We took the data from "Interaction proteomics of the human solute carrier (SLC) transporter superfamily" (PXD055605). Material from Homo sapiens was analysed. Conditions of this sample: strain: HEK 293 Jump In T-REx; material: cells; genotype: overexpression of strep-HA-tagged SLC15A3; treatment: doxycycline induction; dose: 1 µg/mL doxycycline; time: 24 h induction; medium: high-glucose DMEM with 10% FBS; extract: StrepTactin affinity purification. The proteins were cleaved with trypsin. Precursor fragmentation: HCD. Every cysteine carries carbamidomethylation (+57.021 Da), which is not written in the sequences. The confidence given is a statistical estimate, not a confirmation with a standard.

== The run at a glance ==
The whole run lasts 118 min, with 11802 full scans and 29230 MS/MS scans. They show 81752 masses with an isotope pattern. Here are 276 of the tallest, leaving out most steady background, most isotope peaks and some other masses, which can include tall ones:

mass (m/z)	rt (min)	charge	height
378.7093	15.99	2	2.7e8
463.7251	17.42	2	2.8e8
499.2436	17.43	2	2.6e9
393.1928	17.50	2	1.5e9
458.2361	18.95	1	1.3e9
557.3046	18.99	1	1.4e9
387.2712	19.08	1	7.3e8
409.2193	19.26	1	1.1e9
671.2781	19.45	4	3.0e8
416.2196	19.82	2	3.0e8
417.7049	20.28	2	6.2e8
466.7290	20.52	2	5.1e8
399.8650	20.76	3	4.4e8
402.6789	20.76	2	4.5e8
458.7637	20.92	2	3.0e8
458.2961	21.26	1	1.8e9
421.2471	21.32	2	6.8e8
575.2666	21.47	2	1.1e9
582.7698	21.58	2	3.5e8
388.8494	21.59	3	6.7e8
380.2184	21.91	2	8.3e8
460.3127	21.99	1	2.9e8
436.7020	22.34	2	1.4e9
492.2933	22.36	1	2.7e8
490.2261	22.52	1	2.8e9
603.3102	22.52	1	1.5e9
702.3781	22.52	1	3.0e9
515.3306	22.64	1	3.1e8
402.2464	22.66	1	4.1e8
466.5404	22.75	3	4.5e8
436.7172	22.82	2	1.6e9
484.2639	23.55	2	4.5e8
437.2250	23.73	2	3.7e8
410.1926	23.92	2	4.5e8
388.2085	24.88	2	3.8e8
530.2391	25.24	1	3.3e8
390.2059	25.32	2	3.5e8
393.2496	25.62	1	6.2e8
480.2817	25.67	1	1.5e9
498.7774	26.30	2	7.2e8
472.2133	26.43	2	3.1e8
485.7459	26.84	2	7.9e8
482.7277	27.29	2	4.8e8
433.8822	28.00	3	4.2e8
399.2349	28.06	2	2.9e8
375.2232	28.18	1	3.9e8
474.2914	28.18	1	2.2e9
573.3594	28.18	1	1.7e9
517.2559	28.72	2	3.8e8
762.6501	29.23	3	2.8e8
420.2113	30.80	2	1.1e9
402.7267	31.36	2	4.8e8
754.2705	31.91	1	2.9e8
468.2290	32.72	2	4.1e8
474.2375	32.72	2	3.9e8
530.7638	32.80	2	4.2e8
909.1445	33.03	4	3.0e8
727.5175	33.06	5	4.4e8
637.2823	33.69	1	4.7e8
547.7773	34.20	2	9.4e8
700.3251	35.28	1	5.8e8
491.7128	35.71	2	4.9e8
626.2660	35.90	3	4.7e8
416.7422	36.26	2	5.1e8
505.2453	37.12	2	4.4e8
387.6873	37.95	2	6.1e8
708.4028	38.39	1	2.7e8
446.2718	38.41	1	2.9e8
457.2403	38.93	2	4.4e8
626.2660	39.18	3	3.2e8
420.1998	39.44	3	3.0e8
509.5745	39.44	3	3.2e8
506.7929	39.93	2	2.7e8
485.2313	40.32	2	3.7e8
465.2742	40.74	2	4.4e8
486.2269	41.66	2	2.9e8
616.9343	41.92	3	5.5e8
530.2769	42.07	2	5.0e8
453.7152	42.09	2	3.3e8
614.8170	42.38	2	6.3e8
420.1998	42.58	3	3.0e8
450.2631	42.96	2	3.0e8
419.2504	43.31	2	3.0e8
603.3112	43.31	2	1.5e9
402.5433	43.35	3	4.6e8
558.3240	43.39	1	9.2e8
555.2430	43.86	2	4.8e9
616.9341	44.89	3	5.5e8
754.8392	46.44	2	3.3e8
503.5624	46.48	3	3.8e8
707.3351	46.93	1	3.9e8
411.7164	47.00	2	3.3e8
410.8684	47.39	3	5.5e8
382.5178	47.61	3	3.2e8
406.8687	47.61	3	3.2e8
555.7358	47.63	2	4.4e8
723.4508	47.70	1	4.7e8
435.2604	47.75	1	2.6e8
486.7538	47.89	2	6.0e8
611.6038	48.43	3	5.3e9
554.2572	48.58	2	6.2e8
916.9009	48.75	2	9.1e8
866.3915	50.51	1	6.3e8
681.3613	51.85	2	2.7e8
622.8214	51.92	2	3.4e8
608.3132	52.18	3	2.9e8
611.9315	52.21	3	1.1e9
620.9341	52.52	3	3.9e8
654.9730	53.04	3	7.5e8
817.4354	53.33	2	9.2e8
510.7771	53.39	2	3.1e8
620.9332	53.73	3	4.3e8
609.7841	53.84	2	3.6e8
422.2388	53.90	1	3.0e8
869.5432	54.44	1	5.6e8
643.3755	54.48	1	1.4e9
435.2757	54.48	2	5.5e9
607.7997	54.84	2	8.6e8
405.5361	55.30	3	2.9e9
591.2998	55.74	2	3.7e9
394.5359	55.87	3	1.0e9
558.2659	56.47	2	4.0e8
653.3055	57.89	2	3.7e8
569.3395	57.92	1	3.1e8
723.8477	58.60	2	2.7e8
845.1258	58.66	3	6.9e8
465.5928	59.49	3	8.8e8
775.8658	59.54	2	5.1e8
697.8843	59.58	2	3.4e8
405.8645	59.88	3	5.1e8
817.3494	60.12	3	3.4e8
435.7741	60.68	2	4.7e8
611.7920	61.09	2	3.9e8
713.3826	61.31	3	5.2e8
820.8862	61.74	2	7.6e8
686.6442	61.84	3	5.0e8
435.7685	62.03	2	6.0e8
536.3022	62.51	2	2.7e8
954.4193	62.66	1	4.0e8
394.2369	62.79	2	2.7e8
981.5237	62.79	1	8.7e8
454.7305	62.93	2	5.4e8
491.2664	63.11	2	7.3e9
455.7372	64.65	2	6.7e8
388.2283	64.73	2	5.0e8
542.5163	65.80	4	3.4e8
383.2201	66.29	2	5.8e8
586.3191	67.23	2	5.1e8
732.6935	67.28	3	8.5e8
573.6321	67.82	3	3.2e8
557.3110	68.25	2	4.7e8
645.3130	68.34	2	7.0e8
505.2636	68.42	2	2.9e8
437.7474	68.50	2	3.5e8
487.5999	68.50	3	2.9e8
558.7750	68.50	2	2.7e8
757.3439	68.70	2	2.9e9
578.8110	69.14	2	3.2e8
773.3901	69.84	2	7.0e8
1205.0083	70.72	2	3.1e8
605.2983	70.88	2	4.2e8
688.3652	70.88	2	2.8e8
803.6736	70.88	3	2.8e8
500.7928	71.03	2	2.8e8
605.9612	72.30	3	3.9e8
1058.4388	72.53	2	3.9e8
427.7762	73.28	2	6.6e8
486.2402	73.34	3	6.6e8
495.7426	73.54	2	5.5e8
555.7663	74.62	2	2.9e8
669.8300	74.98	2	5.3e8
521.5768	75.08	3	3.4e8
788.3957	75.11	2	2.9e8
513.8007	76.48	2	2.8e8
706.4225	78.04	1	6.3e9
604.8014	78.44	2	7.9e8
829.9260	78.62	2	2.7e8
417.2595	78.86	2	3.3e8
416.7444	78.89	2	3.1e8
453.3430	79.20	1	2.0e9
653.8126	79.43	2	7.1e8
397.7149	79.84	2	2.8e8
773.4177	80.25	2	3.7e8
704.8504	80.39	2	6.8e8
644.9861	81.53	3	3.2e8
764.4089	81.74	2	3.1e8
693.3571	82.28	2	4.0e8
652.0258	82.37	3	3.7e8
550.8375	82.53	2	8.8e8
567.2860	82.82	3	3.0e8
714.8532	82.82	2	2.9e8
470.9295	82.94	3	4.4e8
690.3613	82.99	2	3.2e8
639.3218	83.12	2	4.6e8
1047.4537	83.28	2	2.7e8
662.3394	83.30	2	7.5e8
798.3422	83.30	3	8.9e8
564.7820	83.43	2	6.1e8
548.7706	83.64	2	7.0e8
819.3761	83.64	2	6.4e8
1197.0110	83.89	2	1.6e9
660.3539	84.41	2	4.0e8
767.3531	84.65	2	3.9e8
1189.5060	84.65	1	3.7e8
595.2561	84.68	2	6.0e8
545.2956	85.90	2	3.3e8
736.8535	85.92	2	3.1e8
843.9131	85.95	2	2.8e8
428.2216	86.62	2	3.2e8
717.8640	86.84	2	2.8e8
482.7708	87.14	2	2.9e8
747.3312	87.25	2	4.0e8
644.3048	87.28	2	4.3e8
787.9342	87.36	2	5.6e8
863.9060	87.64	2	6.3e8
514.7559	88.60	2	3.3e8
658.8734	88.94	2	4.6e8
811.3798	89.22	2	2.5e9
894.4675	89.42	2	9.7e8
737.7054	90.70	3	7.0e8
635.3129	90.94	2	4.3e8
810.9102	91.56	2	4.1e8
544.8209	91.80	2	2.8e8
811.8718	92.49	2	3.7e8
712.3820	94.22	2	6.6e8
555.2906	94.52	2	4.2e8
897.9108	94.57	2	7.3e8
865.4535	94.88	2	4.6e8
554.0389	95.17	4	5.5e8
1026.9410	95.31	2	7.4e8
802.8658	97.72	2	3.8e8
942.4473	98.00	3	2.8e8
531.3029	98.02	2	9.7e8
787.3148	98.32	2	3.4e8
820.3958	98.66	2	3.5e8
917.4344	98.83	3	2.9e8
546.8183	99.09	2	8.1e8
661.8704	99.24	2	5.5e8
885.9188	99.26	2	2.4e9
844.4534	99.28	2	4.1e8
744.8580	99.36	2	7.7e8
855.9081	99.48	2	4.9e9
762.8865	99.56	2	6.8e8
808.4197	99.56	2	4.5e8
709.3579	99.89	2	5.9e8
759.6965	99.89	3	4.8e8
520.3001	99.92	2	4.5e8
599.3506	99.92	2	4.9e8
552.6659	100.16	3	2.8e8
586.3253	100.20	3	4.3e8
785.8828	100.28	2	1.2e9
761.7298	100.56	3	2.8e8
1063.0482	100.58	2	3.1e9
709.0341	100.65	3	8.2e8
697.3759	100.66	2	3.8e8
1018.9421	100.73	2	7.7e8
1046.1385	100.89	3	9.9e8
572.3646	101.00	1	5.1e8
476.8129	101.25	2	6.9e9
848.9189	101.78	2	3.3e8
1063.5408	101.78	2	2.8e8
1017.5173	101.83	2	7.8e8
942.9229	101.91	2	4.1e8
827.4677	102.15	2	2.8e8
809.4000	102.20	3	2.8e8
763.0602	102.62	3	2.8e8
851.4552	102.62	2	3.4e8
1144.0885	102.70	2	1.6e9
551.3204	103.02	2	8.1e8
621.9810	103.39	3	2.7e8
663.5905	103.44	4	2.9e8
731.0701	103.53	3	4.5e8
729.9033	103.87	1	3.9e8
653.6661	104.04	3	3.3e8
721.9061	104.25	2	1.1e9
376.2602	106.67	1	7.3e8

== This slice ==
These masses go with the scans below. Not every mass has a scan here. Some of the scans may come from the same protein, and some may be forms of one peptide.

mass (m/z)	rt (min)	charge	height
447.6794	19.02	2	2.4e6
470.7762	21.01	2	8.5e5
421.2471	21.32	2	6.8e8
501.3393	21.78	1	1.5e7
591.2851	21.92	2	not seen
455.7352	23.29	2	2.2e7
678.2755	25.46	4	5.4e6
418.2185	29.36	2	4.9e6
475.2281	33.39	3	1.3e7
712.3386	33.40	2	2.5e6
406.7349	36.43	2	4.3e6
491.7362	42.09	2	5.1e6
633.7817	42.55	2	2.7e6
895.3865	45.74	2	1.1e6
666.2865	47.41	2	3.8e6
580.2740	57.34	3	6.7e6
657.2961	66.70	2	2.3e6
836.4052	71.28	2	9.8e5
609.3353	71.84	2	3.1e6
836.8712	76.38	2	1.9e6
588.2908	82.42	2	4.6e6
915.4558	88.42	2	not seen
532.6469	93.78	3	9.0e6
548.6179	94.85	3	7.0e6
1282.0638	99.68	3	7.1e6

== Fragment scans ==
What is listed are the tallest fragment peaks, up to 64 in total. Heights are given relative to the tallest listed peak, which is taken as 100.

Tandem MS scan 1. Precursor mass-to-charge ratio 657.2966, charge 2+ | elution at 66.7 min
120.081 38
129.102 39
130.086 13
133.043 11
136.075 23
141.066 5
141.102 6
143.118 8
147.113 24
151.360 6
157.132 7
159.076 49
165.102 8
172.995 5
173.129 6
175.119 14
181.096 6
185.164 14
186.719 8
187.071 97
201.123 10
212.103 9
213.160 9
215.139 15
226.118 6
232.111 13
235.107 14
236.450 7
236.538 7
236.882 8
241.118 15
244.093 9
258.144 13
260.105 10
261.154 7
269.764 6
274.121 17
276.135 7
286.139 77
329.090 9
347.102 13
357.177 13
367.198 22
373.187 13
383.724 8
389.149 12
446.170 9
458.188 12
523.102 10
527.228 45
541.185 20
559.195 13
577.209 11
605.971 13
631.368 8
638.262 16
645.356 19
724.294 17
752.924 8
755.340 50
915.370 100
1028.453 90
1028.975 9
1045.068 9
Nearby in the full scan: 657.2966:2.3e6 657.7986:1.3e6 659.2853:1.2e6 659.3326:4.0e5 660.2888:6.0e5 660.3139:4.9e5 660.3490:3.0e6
Peaks accounted for: 129.10 (y1-18) | 130.09 (y1-17) | 133.04 (C(cam) immonium) | 136.08 (Y immonium) | 147.11 (y1) | 159.08 (a2) | 185.16 (int. VL-28) | 187.07 (b2) | 213.16 (int. VL) | 232.11 (int. CV-28) | 258.14 (a3) | 260.11 (int. CV) | 274.12 (int. LC) | 286.14 (b3) | 329.09 (int. ECG-18) | 347.10 (int. ECG) | 367.20 (y3) | 373.19 (int. VLC) | 389.15 (int. CVE) | 446.17 (int. VECG) | 458.19 (y7(2+)) | 527.23 (y4) | 638.26 (y5-18) | 755.34 (y6) | 915.37 (y7) | 1028.45 (y8)
Assignment: DAVLCVECGYK
Confidence: 0.99
From: DNA mismatch repair protein Msh3 (MSH3, P20585)

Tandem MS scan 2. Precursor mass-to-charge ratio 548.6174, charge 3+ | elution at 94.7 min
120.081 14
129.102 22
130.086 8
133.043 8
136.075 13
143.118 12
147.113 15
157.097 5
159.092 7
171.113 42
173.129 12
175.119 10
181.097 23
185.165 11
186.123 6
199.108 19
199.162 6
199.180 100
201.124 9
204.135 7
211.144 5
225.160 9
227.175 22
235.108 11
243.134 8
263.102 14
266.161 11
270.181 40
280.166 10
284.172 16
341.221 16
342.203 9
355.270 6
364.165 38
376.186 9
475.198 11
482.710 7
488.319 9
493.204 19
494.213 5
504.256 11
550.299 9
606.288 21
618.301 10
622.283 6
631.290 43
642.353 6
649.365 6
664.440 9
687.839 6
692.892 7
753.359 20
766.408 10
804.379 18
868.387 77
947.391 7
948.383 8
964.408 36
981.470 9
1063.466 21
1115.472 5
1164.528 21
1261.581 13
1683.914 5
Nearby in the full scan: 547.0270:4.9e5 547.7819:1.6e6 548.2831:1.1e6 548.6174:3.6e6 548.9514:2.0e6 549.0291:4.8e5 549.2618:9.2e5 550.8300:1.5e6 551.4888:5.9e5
Peaks accounted for: 129.10 (y1-18) | 130.09 (y1-17) | 133.04 (C(cam) immonium) | 136.08 (Y immonium) | 143.12 (a2) | 147.11 (y1) | 159.09 (W immonium) | 171.11 (b2) | 266.16 (y2-18) | 270.18 (b3) | 284.17 (y2) | 482.71 (y7(2+)) | 504.26 (y4) | 618.30 (y5) | 622.28 (y10-18(2+)) | 631.29 (y10(2+)) | 687.84 (y11(2+)) | 804.38 (y6) | 947.39 (y7-17) | 964.41 (y7) | 1063.47 (y8) | 1164.53 (y9) | 1261.58 (y10)
Assignment: LGVLPTVCWNGYHK
Confidence: 0.99
From: Nuclear envelope pore membrane protein POM 121 (POM121, Q96HA1)

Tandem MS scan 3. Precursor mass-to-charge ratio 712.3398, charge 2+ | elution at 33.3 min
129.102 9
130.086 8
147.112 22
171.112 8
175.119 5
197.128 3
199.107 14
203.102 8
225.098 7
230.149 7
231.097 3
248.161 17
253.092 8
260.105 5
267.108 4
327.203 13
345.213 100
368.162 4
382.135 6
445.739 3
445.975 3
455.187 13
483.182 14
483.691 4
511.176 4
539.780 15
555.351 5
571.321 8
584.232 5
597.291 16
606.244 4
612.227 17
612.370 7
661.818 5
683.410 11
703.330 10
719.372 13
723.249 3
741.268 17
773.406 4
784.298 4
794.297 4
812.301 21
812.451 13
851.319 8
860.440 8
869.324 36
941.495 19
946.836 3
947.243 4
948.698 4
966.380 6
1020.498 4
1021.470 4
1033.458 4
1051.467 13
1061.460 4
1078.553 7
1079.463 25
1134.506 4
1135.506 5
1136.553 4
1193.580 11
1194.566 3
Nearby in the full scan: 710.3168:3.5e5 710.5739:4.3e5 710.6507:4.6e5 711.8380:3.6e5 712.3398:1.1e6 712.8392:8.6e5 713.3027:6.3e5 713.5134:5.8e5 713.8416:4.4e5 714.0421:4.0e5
Peaks accounted for: 129.10 (y1-18) | 130.09 (y1-17) | 147.11 (y1) | 171.11 (int. PT-28) | 199.11 (int. PT) | 203.10 (a2) | 225.10 (int. DH-28) | 230.15 (y2-18) | 231.10 (b2) | 248.16 (y2) | 253.09 (int. DH) | 267.11 (int. HE) | 327.20 (y3-18) | 345.21 (y3) | 382.14 (int. EDH) | 455.19 (a4) | 483.18 (b4) | 483.69 (b9(2+)) | 511.18 (int. EDHE) | 539.78 (y10(2+)) | 555.35 (y5) | 584.23 (a5) | 597.29 (y11(2+)) | 612.23 (b5) | 612.37 (y6) | 661.82 (y12(2+)) | 683.41 (y7) | 703.33 (parent-18(2+)) | 723.25 (b6-18) | 741.27 (b6) | 794.30 (b7-18) | 812.30 (b7) | 812.45 (y8) | 851.32 (b8-18) | 869.32 (b8) | 941.50 (y9) | 966.38 (b9) | 1051.47 (a10) | 1061.46 (b10-18) | 1078.55 (y10) | 1079.46 (b10) | 1193.58 (y11)
Assignment: TEDHEEAGPLPTK
Confidence: 0.99
From: Transmembrane protein 59 (TMEM59, Q9BXS4)

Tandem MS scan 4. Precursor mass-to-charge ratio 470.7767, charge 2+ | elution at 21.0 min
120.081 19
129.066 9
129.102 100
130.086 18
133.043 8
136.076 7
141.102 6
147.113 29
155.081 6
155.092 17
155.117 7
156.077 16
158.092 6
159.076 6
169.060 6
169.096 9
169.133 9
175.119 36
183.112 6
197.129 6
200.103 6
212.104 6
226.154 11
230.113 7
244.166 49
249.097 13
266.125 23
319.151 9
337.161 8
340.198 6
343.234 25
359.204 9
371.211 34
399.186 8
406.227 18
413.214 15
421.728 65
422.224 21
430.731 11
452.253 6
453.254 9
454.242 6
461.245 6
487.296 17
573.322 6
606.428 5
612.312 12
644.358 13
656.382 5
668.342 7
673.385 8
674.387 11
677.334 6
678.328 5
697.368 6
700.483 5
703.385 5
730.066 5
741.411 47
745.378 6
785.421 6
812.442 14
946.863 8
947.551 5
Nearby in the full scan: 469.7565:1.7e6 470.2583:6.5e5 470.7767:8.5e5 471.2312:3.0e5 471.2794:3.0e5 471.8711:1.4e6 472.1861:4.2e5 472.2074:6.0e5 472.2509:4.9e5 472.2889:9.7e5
Peaks accounted for: 129.10 (y1-18) | 130.09 (y1-17) | 147.11 (y1) | 183.11 (b2-17) | 343.23 (y3) | 371.21 (y7(2+)) | 399.19 (int. PAET) | 573.32 (y5) | 644.36 (y6) | 741.41 (y7) | 812.44 (y8)
Assignment: KAPAETPVK
Confidence: 0.98
From: RNA-binding protein 45 (RBM45, Q8IUH3)

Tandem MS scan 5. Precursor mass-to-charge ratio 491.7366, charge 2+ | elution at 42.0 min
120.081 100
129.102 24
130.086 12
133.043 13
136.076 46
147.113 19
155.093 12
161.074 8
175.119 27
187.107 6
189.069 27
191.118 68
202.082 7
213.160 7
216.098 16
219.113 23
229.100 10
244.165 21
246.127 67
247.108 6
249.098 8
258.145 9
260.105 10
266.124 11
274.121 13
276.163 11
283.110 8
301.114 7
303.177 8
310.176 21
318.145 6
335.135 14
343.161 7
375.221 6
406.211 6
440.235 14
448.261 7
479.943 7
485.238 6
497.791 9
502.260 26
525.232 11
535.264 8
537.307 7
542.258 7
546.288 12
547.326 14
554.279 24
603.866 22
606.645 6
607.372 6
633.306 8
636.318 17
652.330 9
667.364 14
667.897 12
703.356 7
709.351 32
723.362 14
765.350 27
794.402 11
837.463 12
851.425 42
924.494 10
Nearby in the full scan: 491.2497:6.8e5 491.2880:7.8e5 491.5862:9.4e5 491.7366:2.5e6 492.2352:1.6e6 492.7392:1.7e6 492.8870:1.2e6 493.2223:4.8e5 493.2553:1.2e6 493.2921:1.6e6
Peaks accounted for: 129.10 (y1-18) | 130.09 (y1-17) | 136.08 (Y immonium) | 147.11 (y1) | 161.07 (a2) | 189.07 (b2) | 260.11 (b3) | 301.11 (int. ADN) | 310.18 (y2) | 343.16 (int. DNI) | 537.31 (y4) | 652.33 (y5) | 723.36 (y6) | 794.40 (y7) | 851.43 (y8)
Assignment: MGAADNIYK
Confidence: 0.99
From: DNA mismatch repair protein Msh3 (MSH3, P20585)

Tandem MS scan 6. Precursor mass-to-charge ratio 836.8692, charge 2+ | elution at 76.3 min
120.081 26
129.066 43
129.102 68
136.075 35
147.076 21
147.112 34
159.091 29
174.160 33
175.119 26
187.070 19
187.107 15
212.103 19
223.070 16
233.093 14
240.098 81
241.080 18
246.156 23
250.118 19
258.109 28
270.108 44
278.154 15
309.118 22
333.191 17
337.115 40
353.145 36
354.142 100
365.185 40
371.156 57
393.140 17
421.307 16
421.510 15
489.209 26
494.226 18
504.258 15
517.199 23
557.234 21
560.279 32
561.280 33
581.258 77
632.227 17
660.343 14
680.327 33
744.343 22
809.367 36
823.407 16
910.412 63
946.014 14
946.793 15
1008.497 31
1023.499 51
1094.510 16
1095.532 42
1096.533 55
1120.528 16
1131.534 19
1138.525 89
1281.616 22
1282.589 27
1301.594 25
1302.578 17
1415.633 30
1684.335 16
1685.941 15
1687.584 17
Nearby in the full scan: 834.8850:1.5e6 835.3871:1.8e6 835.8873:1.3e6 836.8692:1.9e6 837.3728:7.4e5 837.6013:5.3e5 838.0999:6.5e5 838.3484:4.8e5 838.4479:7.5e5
Peaks accounted for: 129.10 (y1-18) | 136.08 (Y immonium) | 147.11 (y1) | 187.11 (int. VS) | 240.10 (b2-18) | 241.08 (b2-17) | 258.11 (b2) | 278.15 (y2) | 354.14 (b3-18) | 365.19 (y3) | 393.14 (int. NYD) | 494.23 (y4) | 517.20 (b4-18) | 581.26 (y5) | 632.23 (b5-18) | 680.33 (y6) | 809.37 (y7) | 910.41 (y8) | 1023.50 (y9) | 1138.53 (y10) | 1301.59 (y11) | 1415.63 (y12)
Assignment: EQNYDLTEVSESMK
Confidence: 0.99
From: Protein ecdysoneless homolog (ECD, O95905)

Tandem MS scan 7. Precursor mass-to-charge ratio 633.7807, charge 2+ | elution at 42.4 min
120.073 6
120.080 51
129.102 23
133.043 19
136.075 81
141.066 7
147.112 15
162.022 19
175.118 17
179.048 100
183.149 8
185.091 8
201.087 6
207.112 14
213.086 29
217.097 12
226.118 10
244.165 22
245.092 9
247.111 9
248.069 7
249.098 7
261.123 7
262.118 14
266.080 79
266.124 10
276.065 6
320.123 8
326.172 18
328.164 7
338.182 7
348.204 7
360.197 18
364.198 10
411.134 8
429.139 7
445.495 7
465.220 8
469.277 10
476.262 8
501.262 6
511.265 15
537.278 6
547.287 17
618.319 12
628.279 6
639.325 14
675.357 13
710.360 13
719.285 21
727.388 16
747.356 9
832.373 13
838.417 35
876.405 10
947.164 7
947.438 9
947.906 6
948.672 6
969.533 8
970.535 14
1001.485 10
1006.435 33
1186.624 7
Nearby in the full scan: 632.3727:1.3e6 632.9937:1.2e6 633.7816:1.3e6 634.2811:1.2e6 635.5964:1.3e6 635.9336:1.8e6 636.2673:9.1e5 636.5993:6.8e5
Peaks accounted for: 133.04 (C(cam) immonium) | 136.08 (Y immonium) | 179.05 (y1) | 248.07 (y2-18) | 261.12 (b2) | 266.08 (y2) | 348.20 (int. PIH) | 411.13 (y3-18) | 429.14 (y3) | 465.22 (int. HQAQ) | 476.26 (int. PIHQ) | 511.27 (b4) | 639.33 (b5) | 675.36 (int. PIHQAQ) | 710.36 (b6) | 838.42 (b7) | 1001.49 (b8) | 1006.44 (y8)
Assignment: YPIHQAQYSC
Confidence: 0.99
From: Nuclear envelope pore membrane protein POM 121 (POM121, Q96HA1)

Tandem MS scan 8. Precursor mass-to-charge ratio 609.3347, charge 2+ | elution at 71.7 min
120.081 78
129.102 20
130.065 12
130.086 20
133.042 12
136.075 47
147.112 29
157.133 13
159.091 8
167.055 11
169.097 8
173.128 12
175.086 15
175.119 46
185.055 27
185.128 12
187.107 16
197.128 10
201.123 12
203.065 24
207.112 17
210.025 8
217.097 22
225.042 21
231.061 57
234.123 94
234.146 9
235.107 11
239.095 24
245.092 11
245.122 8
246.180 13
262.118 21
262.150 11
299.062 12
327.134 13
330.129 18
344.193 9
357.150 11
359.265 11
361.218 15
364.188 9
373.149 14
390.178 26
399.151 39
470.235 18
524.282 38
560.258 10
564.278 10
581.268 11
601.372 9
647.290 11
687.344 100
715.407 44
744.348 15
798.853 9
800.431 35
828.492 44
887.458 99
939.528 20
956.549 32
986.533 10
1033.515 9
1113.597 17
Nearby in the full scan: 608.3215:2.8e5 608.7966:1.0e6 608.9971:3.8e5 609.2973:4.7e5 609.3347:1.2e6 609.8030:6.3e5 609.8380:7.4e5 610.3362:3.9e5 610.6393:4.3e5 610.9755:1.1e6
Peaks accounted for: 120.08 (F immonium) | 129.10 (y1-18) | 130.09 (y1-17) | 147.11 (y1) | 234.12 (a2) | 245.09 (b2-17) | 246.18 (y2) | 262.12 (b2) | 357.15 (int. NNQ) | 359.27 (y3) | 373.15 (b3-17) | 390.18 (b3) | 470.24 (int. QINN) | 601.37 (y5) | 715.41 (y6) | 828.49 (y7) | 939.53 (y8-17) | 956.55 (y8)
Assignment: NFQINNQIVK
Confidence: 0.99
From: Palmitoyltransferase ZDHHC9 (ZDHHC9, Q9Y397)
Looks chimeric with: DDVSIYYVSR/2 at m/z 608.79, with 175.12 (y1) | 231.06 (b2) | 262.15 (y2) | 330.13 (b3) | 361.22 (y3) | 524.28 (y4) | 687.34 (y5) | 800.43 (y6) | 887.46 (y7) | 986.53 (y8)

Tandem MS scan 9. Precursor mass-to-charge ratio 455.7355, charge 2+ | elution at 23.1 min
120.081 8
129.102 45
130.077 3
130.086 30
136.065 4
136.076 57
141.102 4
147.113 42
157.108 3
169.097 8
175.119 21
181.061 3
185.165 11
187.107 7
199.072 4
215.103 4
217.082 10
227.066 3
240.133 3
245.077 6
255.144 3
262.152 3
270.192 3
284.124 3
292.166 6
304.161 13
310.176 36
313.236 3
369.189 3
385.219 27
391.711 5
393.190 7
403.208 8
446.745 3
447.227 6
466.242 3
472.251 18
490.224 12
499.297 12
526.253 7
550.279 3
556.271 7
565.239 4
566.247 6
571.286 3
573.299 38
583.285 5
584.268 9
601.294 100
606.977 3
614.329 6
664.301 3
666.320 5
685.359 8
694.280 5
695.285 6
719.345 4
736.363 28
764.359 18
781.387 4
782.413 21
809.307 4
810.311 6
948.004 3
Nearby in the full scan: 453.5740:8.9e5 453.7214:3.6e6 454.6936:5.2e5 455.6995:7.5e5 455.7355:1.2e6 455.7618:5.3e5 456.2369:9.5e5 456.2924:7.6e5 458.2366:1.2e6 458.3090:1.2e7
Peaks accounted for: 129.10 (y1-18) | 130.09 (y1-17) | 136.08 (Y immonium) | 147.11 (y1) | 199.07 (int. SE-18) | 217.08 (int. SE) | 270.19 (b2) | 292.17 (y2-18) | 310.18 (y2) | 385.22 (b3) | 472.25 (b4) | 526.25 (y4) | 573.30 (a5) | 583.29 (b5-18) | 584.27 (b5-17) | 601.29 (b5) | 736.36 (a6) | 764.36 (b6)
Assignment: RLDSEYK
Confidence: 0.99
From: Transmembrane protein 19 (TMEM19, Q96HH6)

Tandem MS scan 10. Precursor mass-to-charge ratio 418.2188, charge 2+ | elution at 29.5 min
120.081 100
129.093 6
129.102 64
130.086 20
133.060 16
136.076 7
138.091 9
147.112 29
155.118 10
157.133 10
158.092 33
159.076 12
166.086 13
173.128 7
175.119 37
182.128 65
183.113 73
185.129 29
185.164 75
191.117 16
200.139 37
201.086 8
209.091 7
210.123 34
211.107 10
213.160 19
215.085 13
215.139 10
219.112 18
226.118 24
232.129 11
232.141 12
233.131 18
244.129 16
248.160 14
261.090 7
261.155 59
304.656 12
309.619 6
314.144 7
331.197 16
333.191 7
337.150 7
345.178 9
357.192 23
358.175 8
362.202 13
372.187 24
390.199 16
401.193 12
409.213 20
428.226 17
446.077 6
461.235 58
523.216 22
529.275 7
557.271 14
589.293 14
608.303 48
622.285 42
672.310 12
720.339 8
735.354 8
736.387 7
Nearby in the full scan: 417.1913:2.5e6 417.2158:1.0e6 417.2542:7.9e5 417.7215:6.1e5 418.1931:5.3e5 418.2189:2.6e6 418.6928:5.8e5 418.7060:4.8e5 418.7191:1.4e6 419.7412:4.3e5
Peaks accounted for: 120.08 (F immonium) | 129.10 (y1-18) | 130.09 (y1-17) | 147.11 (y1) | 191.12 (int. FA-28) | 200.14 (a2) | 201.09 (int. AE) | 210.12 (b2-18) | 211.11 (b2-17) | 219.11 (int. FA) | 244.13 (y2-17) | 261.16 (y2) | 304.66 (y5(2+)) | 357.19 (b3-18) | 358.18 (b3-17) | 372.19 (y3-18) | 390.20 (y3) | 409.21 (parent-18(2+)) | 428.23 (b4-18) | 461.24 (y4) | 557.27 (b5-18) | 608.30 (y5)
Assignment: QVFAENK
Confidence: 0.99
From: X-ray repair cross-complementing protein 5 (XRCC5, P13010)

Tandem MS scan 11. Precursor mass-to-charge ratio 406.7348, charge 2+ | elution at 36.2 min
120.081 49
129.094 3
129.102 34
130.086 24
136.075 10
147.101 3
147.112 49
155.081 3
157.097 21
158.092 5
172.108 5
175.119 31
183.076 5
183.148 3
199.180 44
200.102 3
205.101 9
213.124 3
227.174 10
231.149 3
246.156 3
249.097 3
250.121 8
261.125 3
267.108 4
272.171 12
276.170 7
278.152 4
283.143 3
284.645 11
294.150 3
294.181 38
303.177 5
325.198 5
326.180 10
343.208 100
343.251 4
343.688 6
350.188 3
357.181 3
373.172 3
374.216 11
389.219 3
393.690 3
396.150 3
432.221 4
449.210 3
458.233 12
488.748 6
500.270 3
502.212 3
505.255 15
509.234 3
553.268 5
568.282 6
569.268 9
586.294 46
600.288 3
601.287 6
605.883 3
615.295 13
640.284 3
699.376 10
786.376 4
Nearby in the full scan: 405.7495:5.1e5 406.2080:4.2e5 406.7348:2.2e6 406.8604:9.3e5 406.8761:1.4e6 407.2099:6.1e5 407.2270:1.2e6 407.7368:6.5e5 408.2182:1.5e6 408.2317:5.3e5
Peaks accounted for: 158.09 (y1-17) | 175.12 (y1) | 199.18 (a2) | 227.17 (b2) | 246.16 (y2) | 284.65 (y5-18(2+)) | 325.20 (y3-18) | 326.18 (y3-17) | 343.21 (y3) | 350.19 (y6(2+)) | 458.23 (y4) | 568.28 (y5-18) | 569.27 (y5-17) | 586.29 (y5) | 699.38 (y6)
Assignment: LLQDPAR
Confidence: 0.98
From: Transmembrane and ubiquitin-like domain-containing protein 2 (TMUB2, Q71RG4)

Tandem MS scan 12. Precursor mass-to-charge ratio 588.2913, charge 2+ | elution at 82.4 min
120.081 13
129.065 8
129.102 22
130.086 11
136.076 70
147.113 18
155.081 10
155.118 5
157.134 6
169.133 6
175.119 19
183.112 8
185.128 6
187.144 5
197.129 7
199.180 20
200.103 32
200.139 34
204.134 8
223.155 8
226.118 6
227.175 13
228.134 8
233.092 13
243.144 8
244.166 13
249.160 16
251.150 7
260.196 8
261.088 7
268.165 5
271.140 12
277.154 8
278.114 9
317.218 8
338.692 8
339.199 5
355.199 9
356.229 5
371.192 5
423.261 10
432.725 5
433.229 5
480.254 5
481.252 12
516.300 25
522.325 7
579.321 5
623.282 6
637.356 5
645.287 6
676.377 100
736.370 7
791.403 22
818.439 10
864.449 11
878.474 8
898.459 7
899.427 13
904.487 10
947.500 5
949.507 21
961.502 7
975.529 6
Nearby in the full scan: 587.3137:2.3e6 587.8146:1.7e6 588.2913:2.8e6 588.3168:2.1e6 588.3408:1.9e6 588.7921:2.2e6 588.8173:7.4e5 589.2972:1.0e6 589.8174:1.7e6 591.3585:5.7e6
Peaks accounted for: 120.08 (F immonium) | 129.10 (y1-18) | 130.09 (y1-17) | 136.08 (Y immonium) | 147.11 (y1) | 260.20 (y2) | 261.09 (b2-17) | 278.11 (b2) | 423.26 (y3) | 522.33 (y4) | 637.36 (y5) | 898.46 (y7)
Assignment: YNNFDVYIK
Confidence: 0.99
From: Transmembrane protein 250 (TMEM250, H0YL14)

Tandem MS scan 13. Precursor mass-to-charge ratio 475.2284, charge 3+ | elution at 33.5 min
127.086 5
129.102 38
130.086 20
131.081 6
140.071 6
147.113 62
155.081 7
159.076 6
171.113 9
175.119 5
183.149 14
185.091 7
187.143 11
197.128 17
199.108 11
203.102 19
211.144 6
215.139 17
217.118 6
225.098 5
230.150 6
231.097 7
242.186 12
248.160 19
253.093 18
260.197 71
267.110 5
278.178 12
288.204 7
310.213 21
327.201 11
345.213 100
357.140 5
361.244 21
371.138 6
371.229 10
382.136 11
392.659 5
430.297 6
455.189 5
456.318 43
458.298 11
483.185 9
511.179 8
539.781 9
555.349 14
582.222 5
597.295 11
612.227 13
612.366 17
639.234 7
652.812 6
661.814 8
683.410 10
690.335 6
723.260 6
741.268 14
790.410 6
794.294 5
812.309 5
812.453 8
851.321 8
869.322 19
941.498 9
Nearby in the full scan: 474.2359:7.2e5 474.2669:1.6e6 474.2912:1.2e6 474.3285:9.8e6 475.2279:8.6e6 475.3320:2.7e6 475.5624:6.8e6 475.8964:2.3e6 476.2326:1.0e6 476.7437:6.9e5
The same neutral mass as scan 3, in a different charge state and at about the same time. Recurring here: scan 3's y5, y6, y7, y8, y9, y10(2+), y11(2+) and y12(2+).
Peaks accounted for: 127.09 (int. GP-28) | 129.10 (y1-18) | 130.09 (y1-17) | 147.11 (y1) | 155.08 (int. GP) | 171.11 (int. PT-28) | 183.15 (int. PL-28) | 199.11 (int. PT) | 203.10 (a2) | 211.14 (int. PL) | 225.10 (int. DH-28) | 230.15 (y2-18) | 231.10 (b2) | 248.16 (y2) | 253.09 (int. DH) | 267.11 (int. HE) | 278.18 (y5(2+)) | 327.20 (y3-18) | 345.21 (y3) | 371.14 (b6(2+)) | 382.14 (int. EDH) | 455.19 (a4) | 458.30 (y4) | 483.19 (b4) | 511.18 (int. EDHE) | 539.78 (y10(2+)) | 555.35 (y5) | 597.30 (y11(2+)) | 612.23 (b5) | 612.37 (y6) | 652.81 (y12-18(2+)) | 661.81 (y12(2+)) | 683.41 (y7) | 723.26 (b6-18) | 741.27 (b6) | 794.29 (b7-18) | 812.31 (b7) | 812.45 (y8) | 851.32 (b8-18) | 869.32 (b8) | 941.50 (y9)
Assignment: TEDHEEAGPLPTK
Confidence: 0.99
From: Transmembrane protein 59 (TMEM59, Q9BXS4)

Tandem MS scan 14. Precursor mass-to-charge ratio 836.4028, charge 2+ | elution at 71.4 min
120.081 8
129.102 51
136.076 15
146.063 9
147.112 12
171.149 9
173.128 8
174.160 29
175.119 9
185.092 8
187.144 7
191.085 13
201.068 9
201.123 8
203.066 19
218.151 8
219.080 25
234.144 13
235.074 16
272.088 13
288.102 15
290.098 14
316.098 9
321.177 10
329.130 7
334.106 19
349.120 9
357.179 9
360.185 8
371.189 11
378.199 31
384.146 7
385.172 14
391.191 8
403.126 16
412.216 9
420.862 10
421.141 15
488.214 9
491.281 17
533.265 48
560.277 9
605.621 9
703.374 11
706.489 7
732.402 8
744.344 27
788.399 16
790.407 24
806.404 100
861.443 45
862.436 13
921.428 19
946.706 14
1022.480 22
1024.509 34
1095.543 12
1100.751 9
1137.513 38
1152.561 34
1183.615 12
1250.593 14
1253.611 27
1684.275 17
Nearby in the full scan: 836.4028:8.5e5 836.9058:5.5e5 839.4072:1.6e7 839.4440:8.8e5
Peaks accounted for: 136.08 (Y immonium) | 175.12 (y1) | 191.09 (a2) | 201.07 (b2-18) | 219.08 (b2) | 288.10 (b3-18) | 533.27 (y5) | 703.37 (y7) | 790.41 (y8) | 861.44 (y9) | 1024.51 (y10) | 1095.54 (y11) | 1152.56 (y12) | 1253.61 (y13)
Assignment: MSSLTGAYASGIPSSSR
Confidence: 0.99
From: Nuclear envelope pore membrane protein POM 121 (POM121, Q96HA1)

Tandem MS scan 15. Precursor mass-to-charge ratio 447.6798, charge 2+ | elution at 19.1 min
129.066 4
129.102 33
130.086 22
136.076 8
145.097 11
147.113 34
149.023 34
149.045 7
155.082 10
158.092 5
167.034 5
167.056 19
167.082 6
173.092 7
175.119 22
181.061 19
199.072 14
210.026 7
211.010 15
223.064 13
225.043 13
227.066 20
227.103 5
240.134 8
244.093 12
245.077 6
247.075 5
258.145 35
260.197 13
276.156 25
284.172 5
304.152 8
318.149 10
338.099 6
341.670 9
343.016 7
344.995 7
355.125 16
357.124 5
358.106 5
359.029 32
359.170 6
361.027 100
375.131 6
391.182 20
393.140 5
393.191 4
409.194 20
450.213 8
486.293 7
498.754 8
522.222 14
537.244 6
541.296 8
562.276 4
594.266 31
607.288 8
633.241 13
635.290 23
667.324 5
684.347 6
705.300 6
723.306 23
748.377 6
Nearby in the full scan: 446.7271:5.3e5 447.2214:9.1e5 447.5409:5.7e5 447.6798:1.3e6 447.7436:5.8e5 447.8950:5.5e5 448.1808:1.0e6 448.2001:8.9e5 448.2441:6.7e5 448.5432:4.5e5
Peaks accounted for: 129.10 (y1-18) | 130.09 (y1-17) | 147.11 (y1) | 227.07 (b2-18) | 245.08 (b2) | 258.15 (y2-18) | 276.16 (y2) | 355.13 (b3-18) | 375.13 (int. DQM) | 391.18 (y3) | 522.22 (y4)
Assignment: EDQMDEK
Confidence: 0.98
From: GPI-anchor transamidase (PIGK, Q92643)
Looks chimeric with: HRDPELK/2 at m/z 447.74, with 260.20 (y2) | 409.19 (b3) | 486.29 (y4) | 635.29 (b5) | 748.38 (b6)

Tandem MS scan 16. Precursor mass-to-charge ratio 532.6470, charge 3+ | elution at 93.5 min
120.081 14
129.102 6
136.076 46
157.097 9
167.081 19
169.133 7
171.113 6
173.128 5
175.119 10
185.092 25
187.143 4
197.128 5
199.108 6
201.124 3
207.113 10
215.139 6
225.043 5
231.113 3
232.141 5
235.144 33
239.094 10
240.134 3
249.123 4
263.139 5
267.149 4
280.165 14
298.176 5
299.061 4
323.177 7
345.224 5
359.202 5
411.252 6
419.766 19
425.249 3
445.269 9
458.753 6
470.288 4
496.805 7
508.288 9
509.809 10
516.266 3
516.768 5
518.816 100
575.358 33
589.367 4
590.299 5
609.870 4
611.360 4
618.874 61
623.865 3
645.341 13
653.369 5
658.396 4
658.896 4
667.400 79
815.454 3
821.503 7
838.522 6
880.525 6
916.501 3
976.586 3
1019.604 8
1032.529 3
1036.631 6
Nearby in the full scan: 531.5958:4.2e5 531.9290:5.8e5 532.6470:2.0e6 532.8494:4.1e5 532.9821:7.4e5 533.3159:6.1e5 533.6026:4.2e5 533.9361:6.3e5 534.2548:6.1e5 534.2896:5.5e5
Peaks accounted for: 136.08 (Y immonium) | 157.10 (int. PS-28) | 167.08 (int. PS-18) | 171.11 (int. PT-28) | 173.13 (int. SL-28) | 175.12 (y1) | 185.09 (int. PS) | 199.11 (int. PT) | 201.12 (int. SL) | 235.14 (a2) | 263.14 (b2) | 280.17 (int. PSL-18) | 298.18 (int. PSL) | 359.20 (y3) | 411.25 (y7-17(2+)) | 419.77 (y7(2+)) | 445.27 (y12(3+)) | 470.29 (y8(2+)) | 509.81 (y9-18(2+)) | 518.82 (y9(2+)) | 575.36 (y10(2+)) | 609.87 (y11-18(2+)) | 611.36 (y5-17) | 618.87 (y11(2+)) | 658.40 (y12-18(2+)) | 658.90 (b12-18(2+)) | 667.40 (y12(2+)) | 821.50 (y7-17) | 838.52 (y7) | 1019.60 (y9-17) | 1036.63 (y9)
Assignment: VYPSLPTPLLRPSR
Confidence: 0.99
From: Nuclear envelope pore membrane protein POM 121 (POM121, Q96HA1)

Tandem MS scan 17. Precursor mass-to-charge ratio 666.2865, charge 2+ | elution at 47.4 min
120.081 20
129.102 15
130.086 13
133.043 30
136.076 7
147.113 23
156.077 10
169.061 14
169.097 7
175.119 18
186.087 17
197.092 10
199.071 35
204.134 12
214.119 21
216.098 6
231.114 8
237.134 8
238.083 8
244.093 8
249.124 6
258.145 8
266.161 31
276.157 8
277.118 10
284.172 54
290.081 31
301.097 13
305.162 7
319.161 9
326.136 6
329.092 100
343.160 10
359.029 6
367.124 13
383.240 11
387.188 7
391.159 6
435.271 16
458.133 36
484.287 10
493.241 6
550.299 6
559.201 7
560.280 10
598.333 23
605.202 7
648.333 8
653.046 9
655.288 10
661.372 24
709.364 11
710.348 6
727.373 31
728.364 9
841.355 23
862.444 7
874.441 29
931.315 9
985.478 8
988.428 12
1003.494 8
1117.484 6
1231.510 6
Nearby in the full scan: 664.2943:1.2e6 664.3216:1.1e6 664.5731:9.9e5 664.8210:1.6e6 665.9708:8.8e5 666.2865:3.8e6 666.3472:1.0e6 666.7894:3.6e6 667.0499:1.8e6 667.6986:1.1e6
Peaks accounted for: 120.08 (F immonium) | 129.10 (y1-18) | 130.09 (y1-17) | 133.04 (C(cam) immonium) | 147.11 (y1) | 169.06 (b2) | 216.10 (int. NT) | 237.13 (int. VH) | 244.09 (int. EN) | 249.12 (int. EF-28) | 266.16 (y2-18) | 277.12 (int. EF) | 284.17 (y2) | 290.08 (int. CE) | 301.10 (a3) | 329.09 (b3) | 383.24 (y3) | 391.16 (int. FEN) | 458.13 (b4) | 484.29 (y4) | 493.24 (y8-18(2+)) | 598.33 (y5) | 605.20 (b5) | 709.36 (y6-18) | 710.35 (y6-17) | 727.37 (y6) | 874.44 (y7) | 985.48 (y8-18)
Assignment: (-17.03)-QGCEFENTVHK
Confidence: 0.99
From: C-X-C chemokine receptor type 4 (CXCR4, P61073)
Looks chimeric with: VNEFGESYEEK/2 at m/z 665.79, with 214.12 (b2) | 276.16 (y2) | 343.16 (b3) | 655.29 (y5) | 841.36 (y7) | 988.43 (y8) | 1231.51 (y10)

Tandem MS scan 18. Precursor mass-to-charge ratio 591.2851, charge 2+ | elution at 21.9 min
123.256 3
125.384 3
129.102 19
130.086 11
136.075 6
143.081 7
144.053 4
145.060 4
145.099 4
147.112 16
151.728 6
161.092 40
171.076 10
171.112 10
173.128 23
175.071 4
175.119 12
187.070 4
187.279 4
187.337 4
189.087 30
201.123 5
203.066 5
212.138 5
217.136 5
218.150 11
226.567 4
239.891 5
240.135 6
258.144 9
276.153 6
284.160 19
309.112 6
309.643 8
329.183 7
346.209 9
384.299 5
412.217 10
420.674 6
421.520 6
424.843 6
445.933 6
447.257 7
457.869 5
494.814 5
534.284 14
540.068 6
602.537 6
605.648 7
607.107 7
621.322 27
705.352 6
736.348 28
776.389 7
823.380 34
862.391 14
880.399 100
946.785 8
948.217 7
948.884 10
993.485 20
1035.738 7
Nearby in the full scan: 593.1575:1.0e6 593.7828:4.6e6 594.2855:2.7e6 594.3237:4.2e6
Peaks accounted for: 129.10 (y1-18) | 130.09 (y1-17) | 145.06 (int. GS) | 147.11 (y1) | 161.09 (a2) | 171.08 (b2-18) | 171.11 (int. LG) | 175.07 (int. SS) | 189.09 (b2) | 201.12 (y2-17) | 203.07 (int. SD) | 218.15 (y2) | 240.14 (int. SLG-18) | 258.14 (int. SLG) | 284.16 (b3-18) | 329.18 (y3-17) | 346.21 (y3) | 447.26 (y4) | 534.28 (y5) | 621.32 (y6) | 736.35 (y7) | 823.38 (y8) | 862.39 (y9-18) | 880.40 (y9) | 993.49 (y10)
Assignment: TSLGSDSSTQAK
Confidence: 0.99
From: Adenylate cyclase type 9 (ADCY9, O60503)

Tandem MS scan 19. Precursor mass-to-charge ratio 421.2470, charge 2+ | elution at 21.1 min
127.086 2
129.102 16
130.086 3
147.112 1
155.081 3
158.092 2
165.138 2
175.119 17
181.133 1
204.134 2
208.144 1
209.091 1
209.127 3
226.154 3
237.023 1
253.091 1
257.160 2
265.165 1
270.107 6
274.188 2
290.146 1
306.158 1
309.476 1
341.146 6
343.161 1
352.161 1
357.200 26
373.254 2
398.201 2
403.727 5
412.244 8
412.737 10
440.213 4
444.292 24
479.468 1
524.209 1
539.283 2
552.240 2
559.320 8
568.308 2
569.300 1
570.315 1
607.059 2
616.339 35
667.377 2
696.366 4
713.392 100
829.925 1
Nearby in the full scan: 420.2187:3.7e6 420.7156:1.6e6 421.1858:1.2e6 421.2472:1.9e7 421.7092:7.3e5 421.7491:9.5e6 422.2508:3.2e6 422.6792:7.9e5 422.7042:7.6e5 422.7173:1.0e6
Peaks accounted for: 158.09 (y1-17) | 175.12 (y1) | 208.14 (b2-18) | 209.13 (b2-17) | 226.15 (b2) | 257.16 (y2-17) | 274.19 (y2) | 343.16 (int. NDL) | 357.20 (y6(2+)) | 412.24 (parent-18(2+)) | 412.74 (parent-17(2+)) | 440.21 (int. PNDL) | 539.28 (int. PNDLV) | 568.31 (b5) | 616.34 (y5) | 667.38 (b6) | 696.37 (y6-17) | 713.39 (y6)
Assignment: KPNDLVR
Confidence: 0.60
Runners-up: PKGDGIVR (prob. 0.25)
From: E3 ubiquitin-protein ligase RNF128 (RNF128, Q8TEB7) (or a close relative), if the peptide is right

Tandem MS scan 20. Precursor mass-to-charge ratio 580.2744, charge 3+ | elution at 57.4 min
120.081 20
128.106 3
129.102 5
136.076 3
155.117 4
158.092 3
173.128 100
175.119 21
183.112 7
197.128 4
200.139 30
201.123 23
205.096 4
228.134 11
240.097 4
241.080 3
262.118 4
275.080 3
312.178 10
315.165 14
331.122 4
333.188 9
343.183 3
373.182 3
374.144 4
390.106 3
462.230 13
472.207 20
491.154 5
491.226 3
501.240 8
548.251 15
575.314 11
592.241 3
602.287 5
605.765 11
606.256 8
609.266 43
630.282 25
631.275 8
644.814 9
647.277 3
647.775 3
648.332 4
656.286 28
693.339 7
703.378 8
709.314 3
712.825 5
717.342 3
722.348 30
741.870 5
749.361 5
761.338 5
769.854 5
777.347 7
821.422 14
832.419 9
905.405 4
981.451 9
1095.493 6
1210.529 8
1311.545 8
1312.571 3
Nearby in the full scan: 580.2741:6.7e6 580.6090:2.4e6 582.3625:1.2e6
Peaks accounted for: 158.09 (y1-17) | 173.13 (a2) | 175.12 (y1) | 183.11 (b2-18) | 200.14 (int. LN-28) | 201.12 (b2) | 228.13 (int. LN) | 275.08 (int. NC) | 312.18 (y2) | 315.17 (b3) | 331.12 (int. TDN) | 390.11 (int. DNC) | 472.21 (y3) | 491.15 (int. TDNC) | 491.23 (y7(2+)) | 548.25 (y8(2+)) | 592.24 (y4-17) | 605.77 (y9(2+)) | 609.27 (y4) | 647.28 (y10-18(2+)) | 647.78 (y10-17(2+)) | 656.29 (y10(2+)) | 712.83 (y11(2+)) | 722.35 (y5) | 761.34 (y12-17(2+)) | 769.85 (y12(2+)) | 821.42 (y6) | 981.45 (y7) | 1095.49 (y8) | 1210.53 (y9) | 1311.55 (y10)
Assignment: SLNITDNCVIHCHR
Confidence: 0.99
From: Transmembrane and ubiquitin-like domain-containing protein 2 (TMUB2, Q71RG4)

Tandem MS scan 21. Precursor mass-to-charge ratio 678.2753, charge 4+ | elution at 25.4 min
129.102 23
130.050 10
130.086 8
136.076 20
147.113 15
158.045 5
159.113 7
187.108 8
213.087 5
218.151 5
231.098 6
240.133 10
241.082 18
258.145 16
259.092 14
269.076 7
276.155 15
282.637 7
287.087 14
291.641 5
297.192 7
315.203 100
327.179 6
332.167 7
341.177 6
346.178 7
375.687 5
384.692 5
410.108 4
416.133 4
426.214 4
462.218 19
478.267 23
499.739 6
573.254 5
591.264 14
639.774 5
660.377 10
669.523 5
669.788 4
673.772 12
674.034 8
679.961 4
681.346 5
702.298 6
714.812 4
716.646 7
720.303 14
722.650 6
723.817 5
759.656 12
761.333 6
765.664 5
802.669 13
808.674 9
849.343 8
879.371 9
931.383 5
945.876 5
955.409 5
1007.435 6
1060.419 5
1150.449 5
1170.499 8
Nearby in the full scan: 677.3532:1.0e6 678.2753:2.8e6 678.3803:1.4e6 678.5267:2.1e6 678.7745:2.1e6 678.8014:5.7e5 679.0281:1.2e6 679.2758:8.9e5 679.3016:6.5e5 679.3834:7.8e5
Peaks accounted for: 129.10 (y1-18) | 130.09 (y1-17) | 136.08 (Y immonium) | 147.11 (y1)
Assignment: EGISIYTSDNYTEEM(+15.99)GSGDYDSMK selected as M+2
Confidence: 0.25
Runners-up: EGISIYTSDNYTEEMGSGDYDSM(+15.99)K selected as M+2 (prob. 0.15); TEPSTSASSGCGSDSGYGNSSESLEEK (prob. 0.15); EGISIYTSDN(+0.98)YTEEMGSGDYDSM(+15.99)K selected as M+1 (prob. 0.15)
From: C-X-C chemokine receptor type 4 (CXCR4, P61073), if the peptide is right

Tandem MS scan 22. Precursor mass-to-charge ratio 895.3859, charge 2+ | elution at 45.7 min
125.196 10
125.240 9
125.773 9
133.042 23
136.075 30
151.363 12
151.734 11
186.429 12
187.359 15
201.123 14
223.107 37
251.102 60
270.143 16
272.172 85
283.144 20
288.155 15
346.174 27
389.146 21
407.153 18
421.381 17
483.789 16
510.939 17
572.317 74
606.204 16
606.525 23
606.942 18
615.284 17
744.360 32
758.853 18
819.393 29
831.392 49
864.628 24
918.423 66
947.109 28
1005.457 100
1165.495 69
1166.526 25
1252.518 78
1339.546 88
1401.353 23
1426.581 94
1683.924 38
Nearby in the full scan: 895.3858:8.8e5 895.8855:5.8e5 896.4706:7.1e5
Peaks accounted for: 133.04 (C(cam) immonium) | 136.08 (Y immonium) | 201.12 (int. SI) | 223.11 (a2) | 251.10 (b2) | 270.14 (int. SIS-18) | 272.17 (y2) | 288.16 (int. SIS) | 346.17 (b3-18) | 572.32 (y6) | 744.36 (y8) | 831.39 (y9) | 918.42 (y10) | 1005.46 (y11) | 1165.50 (y12) | 1252.52 (y13) | 1339.55 (y14) | 1426.58 (y15)
Assignment: YSISSSCSSSGDSGGVPR
Confidence: 0.99
From: Adenylate cyclase type 9 (ADCY9, O60503)

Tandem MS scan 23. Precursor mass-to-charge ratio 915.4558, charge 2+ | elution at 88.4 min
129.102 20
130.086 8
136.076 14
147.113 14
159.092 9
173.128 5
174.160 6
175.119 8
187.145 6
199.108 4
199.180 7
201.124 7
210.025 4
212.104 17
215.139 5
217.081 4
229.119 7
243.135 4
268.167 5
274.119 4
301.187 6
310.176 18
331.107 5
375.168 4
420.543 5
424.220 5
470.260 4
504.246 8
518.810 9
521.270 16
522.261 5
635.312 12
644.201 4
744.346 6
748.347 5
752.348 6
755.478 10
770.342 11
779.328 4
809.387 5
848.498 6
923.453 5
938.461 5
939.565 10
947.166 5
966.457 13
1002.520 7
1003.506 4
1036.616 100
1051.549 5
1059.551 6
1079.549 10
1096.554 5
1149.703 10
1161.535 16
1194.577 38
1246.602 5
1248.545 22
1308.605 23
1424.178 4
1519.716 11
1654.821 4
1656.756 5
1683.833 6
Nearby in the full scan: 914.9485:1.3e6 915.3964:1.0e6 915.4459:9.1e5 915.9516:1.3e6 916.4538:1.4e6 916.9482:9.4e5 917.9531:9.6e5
Peaks accounted for: 175.12 (y1) | 217.08 (b2) | 268.17 (int. PGL) | 375.17 (int. TCL) | 518.81 (y10(2+)) | 755.48 (y7) | 939.57 (y9) | 1036.62 (y10) | 1149.70 (y11) | 1654.82 (b16)
Assignment: SEDSTCLPPSPGLITVR selected as M+1
Confidence: 0.80
From: Transmembrane and ubiquitin-like domain-containing protein 2 (TMUB2, Q71RG4), if the peptide is right

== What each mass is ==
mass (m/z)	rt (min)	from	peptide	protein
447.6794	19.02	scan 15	EDQMDEK	PIGK
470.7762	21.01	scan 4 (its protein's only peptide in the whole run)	KAPAETPVK	RBM45 (rests on one peptide)
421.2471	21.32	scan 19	KPNDLVR (uncertain)	RNF128 (or a close relative), if the peptide is right
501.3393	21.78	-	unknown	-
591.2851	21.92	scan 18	TSLGSDSSTQAK	ADCY9
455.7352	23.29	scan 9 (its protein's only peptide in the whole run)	RLDSEYK	TMEM19 (rests on one peptide)
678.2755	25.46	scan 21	EGISIYTSDNYTEEM(+15.99)GSGDYDSMK selected as M+2 (only a guess)	CXCR4, if the peptide is right
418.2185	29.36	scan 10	QVFAENK	XRCC5
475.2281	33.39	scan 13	TEDHEEAGPLPTK	TMEM59
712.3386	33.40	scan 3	TEDHEEAGPLPTK	TMEM59
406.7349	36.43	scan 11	LLQDPAR	TMUB2
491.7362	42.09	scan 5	MGAADNIYK	MSH3
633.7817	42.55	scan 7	YPIHQAQYSC	POM121
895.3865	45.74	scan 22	YSISSSCSSSGDSGGVPR	ADCY9
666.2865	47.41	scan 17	(-17.03)-QGCEFENTVHK	CXCR4
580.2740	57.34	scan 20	SLNITDNCVIHCHR	TMUB2
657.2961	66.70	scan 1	DAVLCVECGYK	MSH3
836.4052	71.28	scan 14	MSSLTGAYASGIPSSSR	POM121
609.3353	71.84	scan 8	NFQINNQIVK	ZDHHC9
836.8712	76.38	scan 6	EQNYDLTEVSESMK	ECD
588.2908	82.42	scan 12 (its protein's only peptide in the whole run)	YNNFDVYIK	TMEM250 (rests on one peptide)
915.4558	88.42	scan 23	SEDSTCLPPSPGLITVR selected as M+1 (uncertain)	TMUB2, if the peptide is right
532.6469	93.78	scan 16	VYPSLPTPLLRPSR	POM121
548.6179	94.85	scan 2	LGVLPTVCWNGYHK	POM121
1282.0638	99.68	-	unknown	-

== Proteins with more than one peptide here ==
- Scans 1 and 5: 2 peptides of DNA mismatch repair protein Msh3 (MSH3, P20585). These scans cover residues 245-255 and 939-947 of its 1137 residues.
- Scans 2, 7, 14 and 16: 4 peptides of Nuclear envelope pore membrane protein POM 121 (POM121, Q96HA1). These scans cover residues 197-210, 232-255 and 394-410 of its 1249 residues.
- Scans 11 and 20: 2 peptides of Transmembrane and ubiquitin-like domain-containing protein 2 (TMUB2, Q71RG4). These scans cover residues 219-225 and 229-242 of its 321 residues. Scan 23 may belong here too.
- Scans 18 and 22: 2 peptides of Adenylate cyclase type 9 (ADCY9, O60503). These scans cover residues 48-65 and 1291-1302 of its 1353 residues.